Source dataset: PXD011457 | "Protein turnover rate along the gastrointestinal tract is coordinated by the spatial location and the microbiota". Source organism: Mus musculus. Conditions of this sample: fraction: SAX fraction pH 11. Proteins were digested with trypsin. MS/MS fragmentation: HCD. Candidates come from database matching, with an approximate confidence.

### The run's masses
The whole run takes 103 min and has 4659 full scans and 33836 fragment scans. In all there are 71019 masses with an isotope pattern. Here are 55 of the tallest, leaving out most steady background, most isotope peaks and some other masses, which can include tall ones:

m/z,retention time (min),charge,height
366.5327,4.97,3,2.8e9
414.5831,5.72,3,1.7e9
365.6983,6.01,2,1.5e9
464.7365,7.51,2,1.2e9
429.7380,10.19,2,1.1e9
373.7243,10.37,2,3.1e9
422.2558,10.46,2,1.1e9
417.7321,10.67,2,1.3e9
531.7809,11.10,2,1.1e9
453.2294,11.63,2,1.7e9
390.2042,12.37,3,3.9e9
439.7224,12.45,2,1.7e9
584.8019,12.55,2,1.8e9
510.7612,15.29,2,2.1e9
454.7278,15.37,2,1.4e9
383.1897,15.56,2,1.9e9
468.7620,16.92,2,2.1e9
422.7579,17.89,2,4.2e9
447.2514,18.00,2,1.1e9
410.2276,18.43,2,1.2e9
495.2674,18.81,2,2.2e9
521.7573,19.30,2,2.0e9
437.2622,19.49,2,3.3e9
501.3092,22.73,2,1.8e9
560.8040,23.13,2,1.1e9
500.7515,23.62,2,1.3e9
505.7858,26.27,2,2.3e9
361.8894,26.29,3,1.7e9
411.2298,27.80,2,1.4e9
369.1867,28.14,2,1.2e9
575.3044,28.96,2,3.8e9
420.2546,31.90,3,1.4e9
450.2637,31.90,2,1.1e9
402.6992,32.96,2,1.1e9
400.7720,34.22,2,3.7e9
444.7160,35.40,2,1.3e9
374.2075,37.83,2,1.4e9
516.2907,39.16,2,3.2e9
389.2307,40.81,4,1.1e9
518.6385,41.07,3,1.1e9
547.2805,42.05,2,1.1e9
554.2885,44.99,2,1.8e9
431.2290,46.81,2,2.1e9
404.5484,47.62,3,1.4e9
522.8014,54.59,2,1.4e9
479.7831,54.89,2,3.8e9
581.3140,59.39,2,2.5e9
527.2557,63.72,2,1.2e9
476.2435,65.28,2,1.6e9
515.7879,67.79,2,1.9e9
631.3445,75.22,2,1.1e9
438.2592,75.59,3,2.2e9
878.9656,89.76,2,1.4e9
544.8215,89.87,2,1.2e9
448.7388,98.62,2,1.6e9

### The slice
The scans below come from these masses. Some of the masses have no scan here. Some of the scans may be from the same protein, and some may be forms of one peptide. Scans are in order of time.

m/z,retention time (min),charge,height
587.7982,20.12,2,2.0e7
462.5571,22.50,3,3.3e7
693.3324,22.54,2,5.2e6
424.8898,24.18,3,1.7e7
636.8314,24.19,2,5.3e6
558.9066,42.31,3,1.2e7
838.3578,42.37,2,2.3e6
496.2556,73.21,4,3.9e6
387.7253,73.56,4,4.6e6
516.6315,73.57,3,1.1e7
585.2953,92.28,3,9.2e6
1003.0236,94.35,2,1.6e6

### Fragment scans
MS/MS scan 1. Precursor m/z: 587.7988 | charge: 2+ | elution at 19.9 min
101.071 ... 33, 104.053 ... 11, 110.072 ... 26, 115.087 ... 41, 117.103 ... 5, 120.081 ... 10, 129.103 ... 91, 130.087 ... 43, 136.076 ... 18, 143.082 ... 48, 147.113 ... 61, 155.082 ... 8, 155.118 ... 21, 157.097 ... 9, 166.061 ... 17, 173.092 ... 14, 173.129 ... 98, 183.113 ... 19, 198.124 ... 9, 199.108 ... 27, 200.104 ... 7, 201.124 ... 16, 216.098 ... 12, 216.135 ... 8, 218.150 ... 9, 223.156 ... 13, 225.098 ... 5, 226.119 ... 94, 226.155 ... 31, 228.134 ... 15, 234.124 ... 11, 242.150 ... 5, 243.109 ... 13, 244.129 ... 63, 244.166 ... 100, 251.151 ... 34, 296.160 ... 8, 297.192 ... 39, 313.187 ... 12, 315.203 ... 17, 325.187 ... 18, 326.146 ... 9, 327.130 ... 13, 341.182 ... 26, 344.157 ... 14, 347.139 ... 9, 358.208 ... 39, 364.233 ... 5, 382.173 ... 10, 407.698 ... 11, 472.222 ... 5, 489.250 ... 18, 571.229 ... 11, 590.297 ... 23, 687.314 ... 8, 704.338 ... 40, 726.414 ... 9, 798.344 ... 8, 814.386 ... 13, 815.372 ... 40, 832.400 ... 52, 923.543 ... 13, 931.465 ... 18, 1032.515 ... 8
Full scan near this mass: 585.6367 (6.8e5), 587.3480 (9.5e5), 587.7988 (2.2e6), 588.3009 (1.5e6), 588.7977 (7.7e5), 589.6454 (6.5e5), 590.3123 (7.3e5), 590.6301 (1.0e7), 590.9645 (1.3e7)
Matched peaks: y1 +K 147.11, y2 +P 244.17, y3 +N 358.21, y4 +M 489.25, y5 +T 590.30, y6 +N 704.34, y7 +Q 832.40, y8 +V 931.47, y9 +T 1032.52, b2 +AA 143.08, b3 +T 244.13, y1-H2O 129.10, y1-NH3 130.09, y2-H2O 226.16, y3-NH3 341.18, y4-NH3 472.22, y6-NH3 687.31, y6-NH3++ 344.16, y7-H2O 814.39, y7-NH3 815.37, y7-H2O++ 407.70, b3-H2O 226.12, b4-H2O 325.19, a2 115.09, a3 216.14, internal-AT-H2O 155.08, internal-AT 173.09, internal-TV-CO 173.13, internal-TV-H2O 183.11, internal-TV 201.12, internal-NT 216.10, internal-VQ 228.13, internal-QN 243.11, internal-NTM 347.14, immonium Q 101.07, immonium M 104.05
Top hit: AATVQNTMNPK
Confidence in the match: almost certain, 99%
From: Ankyrin repeat and SAM domain-containing protein 4B (Anks4b, Q8K3X6)

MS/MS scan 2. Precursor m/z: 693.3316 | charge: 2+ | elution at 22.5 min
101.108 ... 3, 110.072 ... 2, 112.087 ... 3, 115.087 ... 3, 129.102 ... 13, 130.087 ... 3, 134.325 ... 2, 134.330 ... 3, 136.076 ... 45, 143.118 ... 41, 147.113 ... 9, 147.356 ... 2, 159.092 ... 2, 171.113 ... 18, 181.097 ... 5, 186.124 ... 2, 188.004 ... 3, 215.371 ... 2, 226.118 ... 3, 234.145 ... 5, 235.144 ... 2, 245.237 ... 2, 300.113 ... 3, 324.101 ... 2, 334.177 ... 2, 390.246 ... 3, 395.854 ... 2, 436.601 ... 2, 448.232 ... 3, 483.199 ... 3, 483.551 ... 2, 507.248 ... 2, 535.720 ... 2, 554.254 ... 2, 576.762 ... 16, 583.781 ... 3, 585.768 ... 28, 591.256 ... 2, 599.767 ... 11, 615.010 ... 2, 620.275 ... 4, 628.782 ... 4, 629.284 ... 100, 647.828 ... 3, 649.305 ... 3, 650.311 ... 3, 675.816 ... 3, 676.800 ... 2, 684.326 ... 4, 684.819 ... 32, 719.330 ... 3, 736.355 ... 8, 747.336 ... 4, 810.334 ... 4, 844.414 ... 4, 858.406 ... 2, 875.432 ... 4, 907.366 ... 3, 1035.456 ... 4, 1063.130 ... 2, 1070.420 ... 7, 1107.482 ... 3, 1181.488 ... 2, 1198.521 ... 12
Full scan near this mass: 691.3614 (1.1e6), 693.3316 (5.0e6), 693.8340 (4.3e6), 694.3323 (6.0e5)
Matched peaks: y1 +K 147.11, y2 +S 234.15, y3 +R 390.25, y5 +C(cam)W 736.36, b2 +AV 171.11, b3 +Y 334.18, b5 +C(cam)R 650.31, b6 +C(cam) 810.33, b8++ +WR 576.76, b9++ +S 620.28, y1-H2O 129.10, y1-NH3 130.09, y5-NH3 719.33, y6-NH3 875.43, y7-NH3 1035.46, y8-NH3 1198.52, y8-NH3++ 599.77, y9-NH3++ 649.31, a2 143.12, prec-H2O++ 684.33, prec-NH3++ 684.82, internal-YC(cam) 324.10, immonium K 101.11, immonium R-NH3 112.09, immonium Y 136.08, immonium W 159.09
Top hit: AVYC(cam)RC(cam)WRSK
Confidence in the match: almost certain, 99%
From: CDGSH iron-sulfur domain-containing protein 1 (Cisd1, Q91WS0)

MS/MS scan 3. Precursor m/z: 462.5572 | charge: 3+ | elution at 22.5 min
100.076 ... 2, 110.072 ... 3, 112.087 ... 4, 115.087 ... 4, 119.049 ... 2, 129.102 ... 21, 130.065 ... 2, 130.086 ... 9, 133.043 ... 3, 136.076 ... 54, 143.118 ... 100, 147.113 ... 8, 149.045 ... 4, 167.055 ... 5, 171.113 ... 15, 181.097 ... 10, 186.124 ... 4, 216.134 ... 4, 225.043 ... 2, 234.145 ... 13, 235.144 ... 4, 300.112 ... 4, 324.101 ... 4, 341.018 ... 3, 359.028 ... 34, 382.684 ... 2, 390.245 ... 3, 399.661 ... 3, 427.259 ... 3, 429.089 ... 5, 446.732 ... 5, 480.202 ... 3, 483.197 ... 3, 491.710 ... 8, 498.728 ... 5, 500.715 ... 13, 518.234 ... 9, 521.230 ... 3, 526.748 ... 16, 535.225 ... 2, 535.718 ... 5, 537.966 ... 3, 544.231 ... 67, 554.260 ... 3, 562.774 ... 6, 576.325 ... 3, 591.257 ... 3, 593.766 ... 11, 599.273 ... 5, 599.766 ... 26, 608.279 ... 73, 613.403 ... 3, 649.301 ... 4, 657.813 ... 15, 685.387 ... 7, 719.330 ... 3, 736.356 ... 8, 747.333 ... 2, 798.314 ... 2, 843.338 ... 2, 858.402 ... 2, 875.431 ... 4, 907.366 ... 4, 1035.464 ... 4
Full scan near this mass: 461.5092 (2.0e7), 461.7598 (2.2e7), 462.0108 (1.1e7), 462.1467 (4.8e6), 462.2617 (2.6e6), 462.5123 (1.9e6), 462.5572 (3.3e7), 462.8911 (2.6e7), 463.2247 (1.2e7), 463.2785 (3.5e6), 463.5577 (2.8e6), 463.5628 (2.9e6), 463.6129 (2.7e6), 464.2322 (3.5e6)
The same neutral mass as scan 2, at another charge and at about the same time. Recurring here: scan 2's b2, y1, y2, y3 and y5.
Matched peaks: y1 +K 147.11, y2 +S 234.15, y3 +R 390.25, y4 +W 576.33, y5 +C(cam) 736.36, y6++ +R 446.73, y7++ +C(cam) 526.75, y8++ +Y 608.28, y9++ +V 657.81, b2 +AV 171.11, y1-H2O 129.10, y1-NH3 130.09, y2-H2O 216.13, y5-NH3 719.33, y6-NH3 875.43, y7-NH3 1035.46, y7-NH3++ 518.23, y8-H2O++ 599.27, y8-NH3++ 599.77, y9-NH3++ 649.30, a2 143.12, internal-YC(cam) 324.10, internal-YC(cam)R 480.20, immonium R-NH3 112.09, immonium C(cam) 133.04, immonium Y 136.08
Top hit: AVYC(cam)RC(cam)WRSK
Confidence in the match: almost certain, 99%
From: CDGSH iron-sulfur domain-containing protein 1 (Cisd1, Q91WS0)

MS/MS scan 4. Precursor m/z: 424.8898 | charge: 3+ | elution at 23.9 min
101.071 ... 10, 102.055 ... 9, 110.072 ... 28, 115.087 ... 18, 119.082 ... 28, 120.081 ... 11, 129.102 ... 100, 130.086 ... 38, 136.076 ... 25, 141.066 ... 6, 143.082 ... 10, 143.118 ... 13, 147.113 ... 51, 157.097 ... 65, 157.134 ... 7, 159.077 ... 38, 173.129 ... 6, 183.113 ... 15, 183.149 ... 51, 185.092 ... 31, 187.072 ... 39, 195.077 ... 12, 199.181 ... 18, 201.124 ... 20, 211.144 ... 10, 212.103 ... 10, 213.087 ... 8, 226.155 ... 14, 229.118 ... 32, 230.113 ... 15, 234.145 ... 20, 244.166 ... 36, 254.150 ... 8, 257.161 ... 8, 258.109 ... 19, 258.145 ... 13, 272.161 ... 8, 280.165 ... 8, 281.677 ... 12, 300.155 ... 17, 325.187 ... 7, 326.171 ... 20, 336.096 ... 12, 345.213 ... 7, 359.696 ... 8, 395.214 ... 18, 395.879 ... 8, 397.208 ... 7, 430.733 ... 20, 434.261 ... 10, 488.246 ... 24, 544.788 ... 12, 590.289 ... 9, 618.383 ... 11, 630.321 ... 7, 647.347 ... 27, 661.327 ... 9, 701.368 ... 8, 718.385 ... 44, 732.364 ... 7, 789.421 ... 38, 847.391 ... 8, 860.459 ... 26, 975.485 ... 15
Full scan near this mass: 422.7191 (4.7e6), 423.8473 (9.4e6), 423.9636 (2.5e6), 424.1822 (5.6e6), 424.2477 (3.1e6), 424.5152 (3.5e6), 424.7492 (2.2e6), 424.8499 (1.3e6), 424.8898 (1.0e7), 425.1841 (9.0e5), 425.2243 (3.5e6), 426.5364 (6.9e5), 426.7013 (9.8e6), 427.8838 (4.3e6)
Matched peaks: y1 +K 147.11, y5 647.35, y6 +A 718.39, y6++ 359.70, y7 +A 789.42, y7++ 395.21, y8 +A 860.46, y8++ 430.73, y9 +D 975.49, y9++ 488.25, y10++ +L 544.79, y11+++ +P 395.88, b2 +SP 185.09, y1-H2O 129.10, y1-NH3 130.09, y2-H2O 257.16, y2-NH3 258.15, y5-NH3 630.32, b3-H2O 280.17, a2 157.10, internal-AAS-H2O 212.10, internal-AAS 230.11, internal-DAA 258.11, internal-LDA 300.16, internal-PLD 326.17, internal-PLDA 397.21, immonium Q 101.07, immonium E 102.06
Top hit: SPLDAAASREQK
Confidence in the match: almost certain, 99%
From: Ankyrin repeat and SAM domain-containing protein 4B (Anks4b, Q8K3X6)

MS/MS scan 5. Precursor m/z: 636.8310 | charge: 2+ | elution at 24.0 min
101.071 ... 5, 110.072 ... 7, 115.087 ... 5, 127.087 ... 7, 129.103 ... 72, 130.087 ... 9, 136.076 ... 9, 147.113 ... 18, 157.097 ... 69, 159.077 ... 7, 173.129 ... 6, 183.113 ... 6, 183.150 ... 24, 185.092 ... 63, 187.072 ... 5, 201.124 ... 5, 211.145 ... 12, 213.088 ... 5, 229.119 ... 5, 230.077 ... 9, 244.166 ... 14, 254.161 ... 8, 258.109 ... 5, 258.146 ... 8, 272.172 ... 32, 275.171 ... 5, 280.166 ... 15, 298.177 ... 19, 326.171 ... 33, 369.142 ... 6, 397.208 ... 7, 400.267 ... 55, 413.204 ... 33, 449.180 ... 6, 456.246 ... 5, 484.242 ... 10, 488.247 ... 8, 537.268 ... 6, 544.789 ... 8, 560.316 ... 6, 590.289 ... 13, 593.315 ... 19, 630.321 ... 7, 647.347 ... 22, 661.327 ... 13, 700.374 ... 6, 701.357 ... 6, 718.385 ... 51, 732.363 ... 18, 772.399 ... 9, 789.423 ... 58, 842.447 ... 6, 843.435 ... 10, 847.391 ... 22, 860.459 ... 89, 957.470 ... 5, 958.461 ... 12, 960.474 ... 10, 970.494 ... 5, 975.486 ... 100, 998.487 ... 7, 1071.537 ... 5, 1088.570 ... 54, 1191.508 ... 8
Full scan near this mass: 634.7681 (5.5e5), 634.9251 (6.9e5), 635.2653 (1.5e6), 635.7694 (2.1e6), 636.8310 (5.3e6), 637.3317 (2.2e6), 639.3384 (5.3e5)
Same neutral mass as scan 4, at another charge and at about the same time. The peaks in common include scan 4's y1, y5, y6, y7, y8, y9, y9++ and y10++.
Matched peaks: y1 +K 147.11, y2 +Q 275.17, y4 +RE 560.32, y5 +S 647.35, y6 +A 718.39, y7 +A 789.42, y8 +A 860.46, y9 +D 975.49, y9++ 488.25, y10 +L 1088.57, y10++ 544.79, y11++ +P 593.32, b2 +SP 185.09, b3 +L 298.18, b4 +D 413.20, b5 +A 484.24, b10 998.49, y1-H2O 129.10, y1-NH3 130.09, y2-NH3 258.15, y5-NH3 630.32, y6-H2O 700.37, y6-NH3 701.36, y7-NH3 772.40, y8-H2O 842.45, y8-NH3 843.44, y9-H2O 957.47, y9-NH3 958.46, y10-NH3 1071.54, b3-H2O 280.17, b6-H2O 537.27, a2 157.10, a5 456.25, a10 970.49, internal-AS 159.08, internal-PL-CO 183.15, internal-DA 187.07, internal-LD-CO 201.12, internal-PL 211.15, internal-LD 229.12, internal-EQ 258.11, internal-PLD 326.17, internal-PLDA 397.21, immonium Q 101.07
Top hit: SPLDAAASREQK
Confidence in the match: almost certain, 99%
From: Ankyrin repeat and SAM domain-containing protein 4B (Anks4b, Q8K3X6)

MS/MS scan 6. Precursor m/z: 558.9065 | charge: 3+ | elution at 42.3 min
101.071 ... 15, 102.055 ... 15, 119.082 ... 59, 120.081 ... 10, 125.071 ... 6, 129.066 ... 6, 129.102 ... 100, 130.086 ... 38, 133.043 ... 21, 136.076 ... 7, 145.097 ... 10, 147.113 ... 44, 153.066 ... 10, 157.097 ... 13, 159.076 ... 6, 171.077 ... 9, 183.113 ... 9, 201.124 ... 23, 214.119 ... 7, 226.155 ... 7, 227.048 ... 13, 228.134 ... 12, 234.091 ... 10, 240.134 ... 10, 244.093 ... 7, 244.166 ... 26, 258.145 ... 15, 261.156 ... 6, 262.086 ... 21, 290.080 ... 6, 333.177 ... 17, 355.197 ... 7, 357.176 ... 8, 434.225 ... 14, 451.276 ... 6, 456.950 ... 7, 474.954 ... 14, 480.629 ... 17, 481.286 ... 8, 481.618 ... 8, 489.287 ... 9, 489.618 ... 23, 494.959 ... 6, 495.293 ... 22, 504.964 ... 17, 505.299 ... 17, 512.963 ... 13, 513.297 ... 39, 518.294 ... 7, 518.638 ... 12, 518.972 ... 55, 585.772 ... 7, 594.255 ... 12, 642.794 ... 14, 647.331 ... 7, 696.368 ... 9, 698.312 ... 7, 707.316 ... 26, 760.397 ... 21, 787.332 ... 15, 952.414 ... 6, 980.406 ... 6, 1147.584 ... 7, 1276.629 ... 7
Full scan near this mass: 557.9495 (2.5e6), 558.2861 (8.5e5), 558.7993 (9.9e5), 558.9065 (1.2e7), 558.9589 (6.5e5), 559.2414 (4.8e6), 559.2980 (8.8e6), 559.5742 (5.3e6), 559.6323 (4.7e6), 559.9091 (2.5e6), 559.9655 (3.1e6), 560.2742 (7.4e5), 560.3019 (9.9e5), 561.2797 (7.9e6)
Matched peaks: y1 +K 147.11, y3 +GE 333.18, y4 +T 434.23, y5 +C(cam) 594.26, y9++ 585.77, y10++ +N 642.79, y11++ +E 707.32, y12++ +C(cam) 787.33, b2 +TC(cam) 262.09, y1-H2O 129.10, y1-NH3 130.09, y2-H2O 258.15, y11-H2O++ 698.31, a2 234.09, immonium E 102.06, immonium F 120.08, immonium C(cam) 133.04
Top hit: TC(cam)ENFRC(cam)LC(cam)TGEK
Confidence in the match: almost certain, 99%
From: Peptidyl-prolyl cis-trans isomerase G (Ppig, A2AR02)

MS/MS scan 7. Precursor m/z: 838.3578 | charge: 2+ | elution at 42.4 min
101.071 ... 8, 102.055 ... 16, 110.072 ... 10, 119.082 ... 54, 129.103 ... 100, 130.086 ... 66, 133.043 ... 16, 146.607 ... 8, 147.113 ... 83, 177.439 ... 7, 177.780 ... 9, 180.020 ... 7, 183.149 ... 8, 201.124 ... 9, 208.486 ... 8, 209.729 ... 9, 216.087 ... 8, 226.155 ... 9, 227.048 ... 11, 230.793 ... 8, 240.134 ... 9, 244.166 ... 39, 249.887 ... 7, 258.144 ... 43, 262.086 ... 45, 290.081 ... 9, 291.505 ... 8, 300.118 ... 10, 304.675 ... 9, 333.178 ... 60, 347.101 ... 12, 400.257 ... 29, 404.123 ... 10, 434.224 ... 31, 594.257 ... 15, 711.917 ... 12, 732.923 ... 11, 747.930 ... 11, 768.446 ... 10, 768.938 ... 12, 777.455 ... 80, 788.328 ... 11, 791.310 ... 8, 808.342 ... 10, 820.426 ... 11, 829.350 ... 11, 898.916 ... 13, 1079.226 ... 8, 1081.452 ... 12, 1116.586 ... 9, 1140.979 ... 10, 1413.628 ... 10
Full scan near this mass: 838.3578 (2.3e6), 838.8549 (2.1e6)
Matched peaks: y1 +K 147.11, y3 +GE 333.18, y4 +T 434.22, y5 +C(cam) 594.26, y11 1413.63, b2 +TC(cam) 262.09, b6 808.34, b8 +C(cam)L 1081.45, y1-H2O 129.10, y1-NH3 130.09, y2-H2O 258.14, b6-NH3 791.31, prec-NH3++ 829.35, internal-C(cam)EN 404.12, immonium E 102.06, immonium C(cam) 133.04
Top hit: TC(cam)ENFRC(cam)LC(cam)TGEK with an M+1 precursor
Confidence in the match: almost certain, 99%
From: Peptidyl-prolyl cis-trans isomerase G (Ppig, A2AR02)

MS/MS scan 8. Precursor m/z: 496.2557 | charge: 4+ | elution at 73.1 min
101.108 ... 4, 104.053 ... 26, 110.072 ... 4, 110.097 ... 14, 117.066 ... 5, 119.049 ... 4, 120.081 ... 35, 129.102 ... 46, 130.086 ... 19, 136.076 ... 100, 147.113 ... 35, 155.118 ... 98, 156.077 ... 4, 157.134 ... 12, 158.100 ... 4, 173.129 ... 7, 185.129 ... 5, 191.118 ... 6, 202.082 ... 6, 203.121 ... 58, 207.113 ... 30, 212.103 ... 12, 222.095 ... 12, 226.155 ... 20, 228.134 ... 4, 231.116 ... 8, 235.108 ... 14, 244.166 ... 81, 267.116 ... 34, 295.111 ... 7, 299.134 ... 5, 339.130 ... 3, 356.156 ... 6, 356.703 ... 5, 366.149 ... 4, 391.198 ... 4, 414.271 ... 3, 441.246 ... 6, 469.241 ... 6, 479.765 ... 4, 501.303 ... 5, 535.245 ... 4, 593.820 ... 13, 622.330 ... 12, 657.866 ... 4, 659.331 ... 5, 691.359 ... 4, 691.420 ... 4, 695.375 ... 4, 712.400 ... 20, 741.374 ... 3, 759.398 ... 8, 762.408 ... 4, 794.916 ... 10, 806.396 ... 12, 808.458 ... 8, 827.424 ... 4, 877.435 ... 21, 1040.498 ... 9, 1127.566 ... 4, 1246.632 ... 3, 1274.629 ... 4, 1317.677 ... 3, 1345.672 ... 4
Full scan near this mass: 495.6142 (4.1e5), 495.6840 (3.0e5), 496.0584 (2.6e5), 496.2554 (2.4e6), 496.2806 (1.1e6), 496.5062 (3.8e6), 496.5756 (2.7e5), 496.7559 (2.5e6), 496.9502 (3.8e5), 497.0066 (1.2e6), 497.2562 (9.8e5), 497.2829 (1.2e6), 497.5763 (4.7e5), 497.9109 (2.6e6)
Matched peaks: y1 +K 147.11, y2 +P 244.17, y4 +GL 414.27, y5 +S 501.30, y7 +PN 712.40, y7++ 356.70, y8 +D 827.42, y13++ 759.40, y14++ +A 794.92, b2 +VM 231.12, y1-H2O 129.10, y1-NH3 130.09, y2-H2O 226.16, y7-NH3 695.38, a2 203.12, internal-NS 202.08, internal-YA-CO 207.11, internal-PN 212.10, internal-YA 235.11, internal-MY-CO 267.12, internal-MY 295.11, internal-PNS 299.13, internal-PNSG 356.16, internal-MYA 366.15, internal-PNSGL 469.24, internal-AFC(cam)R 535.25, immonium K 101.11, immonium M 104.05, immonium F 120.08, immonium Y 136.08
Top hit: VMYAFC(cam)RVKDPNSGLPK
Confidence in the match: almost certain, 99%
From: Drebrin-like protein (Dbnl, Q62418)

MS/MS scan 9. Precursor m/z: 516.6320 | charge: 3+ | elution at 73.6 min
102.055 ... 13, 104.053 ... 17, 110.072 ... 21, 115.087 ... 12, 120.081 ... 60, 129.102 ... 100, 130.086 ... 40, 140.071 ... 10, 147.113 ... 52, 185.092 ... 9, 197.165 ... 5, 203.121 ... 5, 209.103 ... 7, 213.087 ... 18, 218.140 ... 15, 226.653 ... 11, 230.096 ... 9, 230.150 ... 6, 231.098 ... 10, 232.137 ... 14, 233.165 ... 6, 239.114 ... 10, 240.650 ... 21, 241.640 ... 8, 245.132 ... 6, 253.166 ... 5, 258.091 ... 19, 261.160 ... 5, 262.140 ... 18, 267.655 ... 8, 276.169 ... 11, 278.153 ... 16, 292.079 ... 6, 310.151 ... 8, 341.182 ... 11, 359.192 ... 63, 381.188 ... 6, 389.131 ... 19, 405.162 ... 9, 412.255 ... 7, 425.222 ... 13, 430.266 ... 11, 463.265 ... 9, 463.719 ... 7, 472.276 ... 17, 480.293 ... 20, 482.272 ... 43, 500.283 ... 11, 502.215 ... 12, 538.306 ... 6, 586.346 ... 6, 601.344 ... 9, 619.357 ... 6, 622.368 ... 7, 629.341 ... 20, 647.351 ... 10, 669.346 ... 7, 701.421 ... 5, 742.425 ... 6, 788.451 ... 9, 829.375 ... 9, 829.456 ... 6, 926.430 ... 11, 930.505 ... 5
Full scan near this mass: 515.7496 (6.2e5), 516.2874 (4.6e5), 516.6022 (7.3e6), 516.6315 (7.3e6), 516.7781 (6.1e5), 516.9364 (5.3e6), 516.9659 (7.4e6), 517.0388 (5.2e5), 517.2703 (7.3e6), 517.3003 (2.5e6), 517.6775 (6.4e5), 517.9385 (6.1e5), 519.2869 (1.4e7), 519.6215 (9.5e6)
Matched peaks: y1 +K 147.11, y2 +D 262.14, y3 +P 359.19, y4 +L 472.28, y6 +TK 701.42, y7 +S 788.45, b2 +ET 231.10, b4 +LR 500.28, b5 +F 647.35, y1-H2O 129.10, y1-NH3 130.09, y3-H2O 341.18, b2-H2O 213.09, b4-H2O 482.27, b4-H2O++ 241.64, b5-H2O 629.34, b6-H2O 742.43, b7-H2O 829.46, b8-H2O 930.51, b10-H2O++ 586.35, a1 102.06, a5 619.36, internal-TK 230.15, internal-FI-CO 233.17, internal-FI 261.16, internal-ISTK 430.27, immonium F 120.08
Top hit: ETLRFISTKLPDK
Confidence in the match: almost certain, 99%
From: A-kinase anchor protein 8 (Akap8, Q9DBR0)

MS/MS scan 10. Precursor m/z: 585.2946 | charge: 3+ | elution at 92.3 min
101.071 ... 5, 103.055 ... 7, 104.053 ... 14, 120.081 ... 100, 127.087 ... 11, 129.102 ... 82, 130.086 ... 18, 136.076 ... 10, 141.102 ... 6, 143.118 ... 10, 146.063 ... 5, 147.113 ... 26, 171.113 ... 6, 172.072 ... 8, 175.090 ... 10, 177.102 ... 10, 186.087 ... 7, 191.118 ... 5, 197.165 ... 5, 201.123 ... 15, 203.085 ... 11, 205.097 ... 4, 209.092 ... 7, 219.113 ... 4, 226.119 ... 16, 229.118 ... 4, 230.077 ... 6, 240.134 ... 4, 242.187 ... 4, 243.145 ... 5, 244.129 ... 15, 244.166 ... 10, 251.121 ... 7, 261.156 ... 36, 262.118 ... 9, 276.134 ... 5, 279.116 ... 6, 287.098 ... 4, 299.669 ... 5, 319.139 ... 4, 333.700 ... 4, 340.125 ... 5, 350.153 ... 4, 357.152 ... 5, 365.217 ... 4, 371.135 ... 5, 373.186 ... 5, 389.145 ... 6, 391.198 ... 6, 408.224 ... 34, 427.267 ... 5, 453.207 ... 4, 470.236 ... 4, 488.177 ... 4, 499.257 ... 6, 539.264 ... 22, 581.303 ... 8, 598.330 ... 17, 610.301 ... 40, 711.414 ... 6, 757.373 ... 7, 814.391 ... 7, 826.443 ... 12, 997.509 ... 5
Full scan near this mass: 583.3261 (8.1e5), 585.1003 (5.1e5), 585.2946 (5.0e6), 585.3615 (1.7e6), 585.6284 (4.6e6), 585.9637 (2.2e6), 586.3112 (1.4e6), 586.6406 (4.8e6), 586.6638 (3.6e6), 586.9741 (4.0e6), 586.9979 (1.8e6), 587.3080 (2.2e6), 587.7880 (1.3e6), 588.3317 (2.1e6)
Matched peaks: y1 +K 147.11, y2 +N 261.16, y3 +F 408.22, y4 +M 539.26, y5 +A 610.30, y6 +F 757.37, y7 +G 814.39, b2 +KL 242.19, b4 +GQ 427.27, b6 +NG 598.33, b6++ 299.67, b7 +L 711.41, b8 +D 826.44, b10 +NG 997.51, b10++ 499.26, y1-H2O 129.10, y1-NH3 130.09, y2-H2O 243.15, y2-NH3 244.13, y3-NH3 391.20, b3-H2O++ 141.10, b6-NH3 581.30, internal-LG-CO 143.12, internal-LG 171.11, internal-NG 172.07, internal-AM-CO 175.09, internal-GF-CO 177.10, internal-GQ 186.09, internal-FA-CO 191.12, internal-LD-CO 201.12, internal-AM 203.09, internal-GF 205.10, internal-FA 219.11, internal-LD 229.12, internal-DN 230.08, internal-MF-CO 251.12, internal-FN 262.12, internal-GFA 276.13, internal-MF 279.12, internal-DNG 287.10, internal-NGF 319.14, internal-FAM 350.15, internal-GQNG 357.15, immonium Q 101.07, immonium M 104.05, immonium F 120.08
Top hit: KLGQNGLDNGFAMFNK
Confidence in the match: almost certain, 99%
From: Peroxisomal acyl-coenzyme A oxidase 3 (Acox3, Q9EPL9)

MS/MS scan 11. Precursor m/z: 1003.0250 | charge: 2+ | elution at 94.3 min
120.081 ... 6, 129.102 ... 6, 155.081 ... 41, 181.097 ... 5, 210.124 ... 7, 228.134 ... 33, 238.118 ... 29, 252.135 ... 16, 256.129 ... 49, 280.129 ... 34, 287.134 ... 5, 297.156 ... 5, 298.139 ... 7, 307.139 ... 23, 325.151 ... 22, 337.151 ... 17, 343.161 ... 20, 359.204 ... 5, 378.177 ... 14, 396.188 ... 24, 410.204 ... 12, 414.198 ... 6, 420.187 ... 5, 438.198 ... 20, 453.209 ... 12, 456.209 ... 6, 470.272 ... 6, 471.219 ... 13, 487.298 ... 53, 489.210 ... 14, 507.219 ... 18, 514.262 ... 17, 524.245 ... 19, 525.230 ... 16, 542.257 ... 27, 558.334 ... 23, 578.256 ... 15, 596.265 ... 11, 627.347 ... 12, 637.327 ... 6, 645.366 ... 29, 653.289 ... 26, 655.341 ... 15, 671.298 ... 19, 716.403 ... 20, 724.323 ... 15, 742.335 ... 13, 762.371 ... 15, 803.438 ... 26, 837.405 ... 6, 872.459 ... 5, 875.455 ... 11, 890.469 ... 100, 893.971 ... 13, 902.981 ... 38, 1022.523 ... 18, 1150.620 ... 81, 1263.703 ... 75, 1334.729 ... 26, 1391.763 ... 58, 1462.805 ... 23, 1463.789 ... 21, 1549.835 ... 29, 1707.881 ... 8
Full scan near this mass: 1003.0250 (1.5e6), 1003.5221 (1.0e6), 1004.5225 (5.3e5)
Matched peaks: y4 487.30, y5 +A 558.33, y6 +S 645.37, y7 +A 716.40, y8 +S 803.44, y9 +S 890.47, y11 +FL 1150.62, y12 +L 1263.70, y13 +A 1334.73, y14 +G 1391.76, y15 +A 1462.81, y16 +S 1549.84, y19++ +PGT 902.98, b3 +(ac)-GTP 298.14, b5 +GT 456.21, b8 +SAG 671.30, b9 +A 742.34, y1-H2O 129.10, y4-NH3 470.27, y9-H2O 872.46, y19-H2O++ 893.97, b3-H2O 280.13, b4-H2O 337.15, b5-H2O 438.20, b6-H2O 525.23, b7-H2O 596.27, b8-H2O 653.29, b9-H2O 724.32, b10-H2O 837.41, internal-PG 155.08, internal-TPG-H2O 238.12, internal-TPG 256.13, internal-SAGA 287.13, internal-PGTS 343.16, internal-PGTSA 414.20, internal-PGTSAG 471.22, immonium F 120.08
Top hit: (ac)-GTPGTSAGALFLSSASAPSRK
Confidence in the match: almost certain, 99%
From: Splicing factor ESS-2 homolog (Ess2, O70279)

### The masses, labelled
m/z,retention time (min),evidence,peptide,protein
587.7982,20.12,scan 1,AATVQNTMNPK,Anks4b
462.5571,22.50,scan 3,AVYC(cam)RC(cam)WRSK,Cisd1
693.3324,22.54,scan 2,AVYC(cam)RC(cam)WRSK,Cisd1
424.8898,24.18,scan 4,SPLDAAASREQK,Anks4b
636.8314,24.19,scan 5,SPLDAAASREQK,Anks4b
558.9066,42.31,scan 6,TC(cam)ENFRC(cam)LC(cam)TGEK,Ppig
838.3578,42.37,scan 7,TC(cam)ENFRC(cam)LC(cam)TGEK with an M+1 precursor,Ppig
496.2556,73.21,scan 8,VMYAFC(cam)RVKDPNSGLPK,Dbnl
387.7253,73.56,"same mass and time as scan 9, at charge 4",ETLRFISTKLPDK,Akap8
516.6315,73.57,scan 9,ETLRFISTKLPDK,Akap8
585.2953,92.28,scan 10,KLGQNGLDNGFAMFNK,Acox3
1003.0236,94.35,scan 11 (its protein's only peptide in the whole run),(ac)-GTPGTSAGALFLSSASAPSRK,Ess2 (rests on one peptide)

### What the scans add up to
- Scans 1, 4 and 5: 2 peptides of Ankyrin repeat and SAM domain-containing protein 4B (Anks4b, Q8K3X6). These scans cover residues 100-111 and 120-130 of its 423 residues.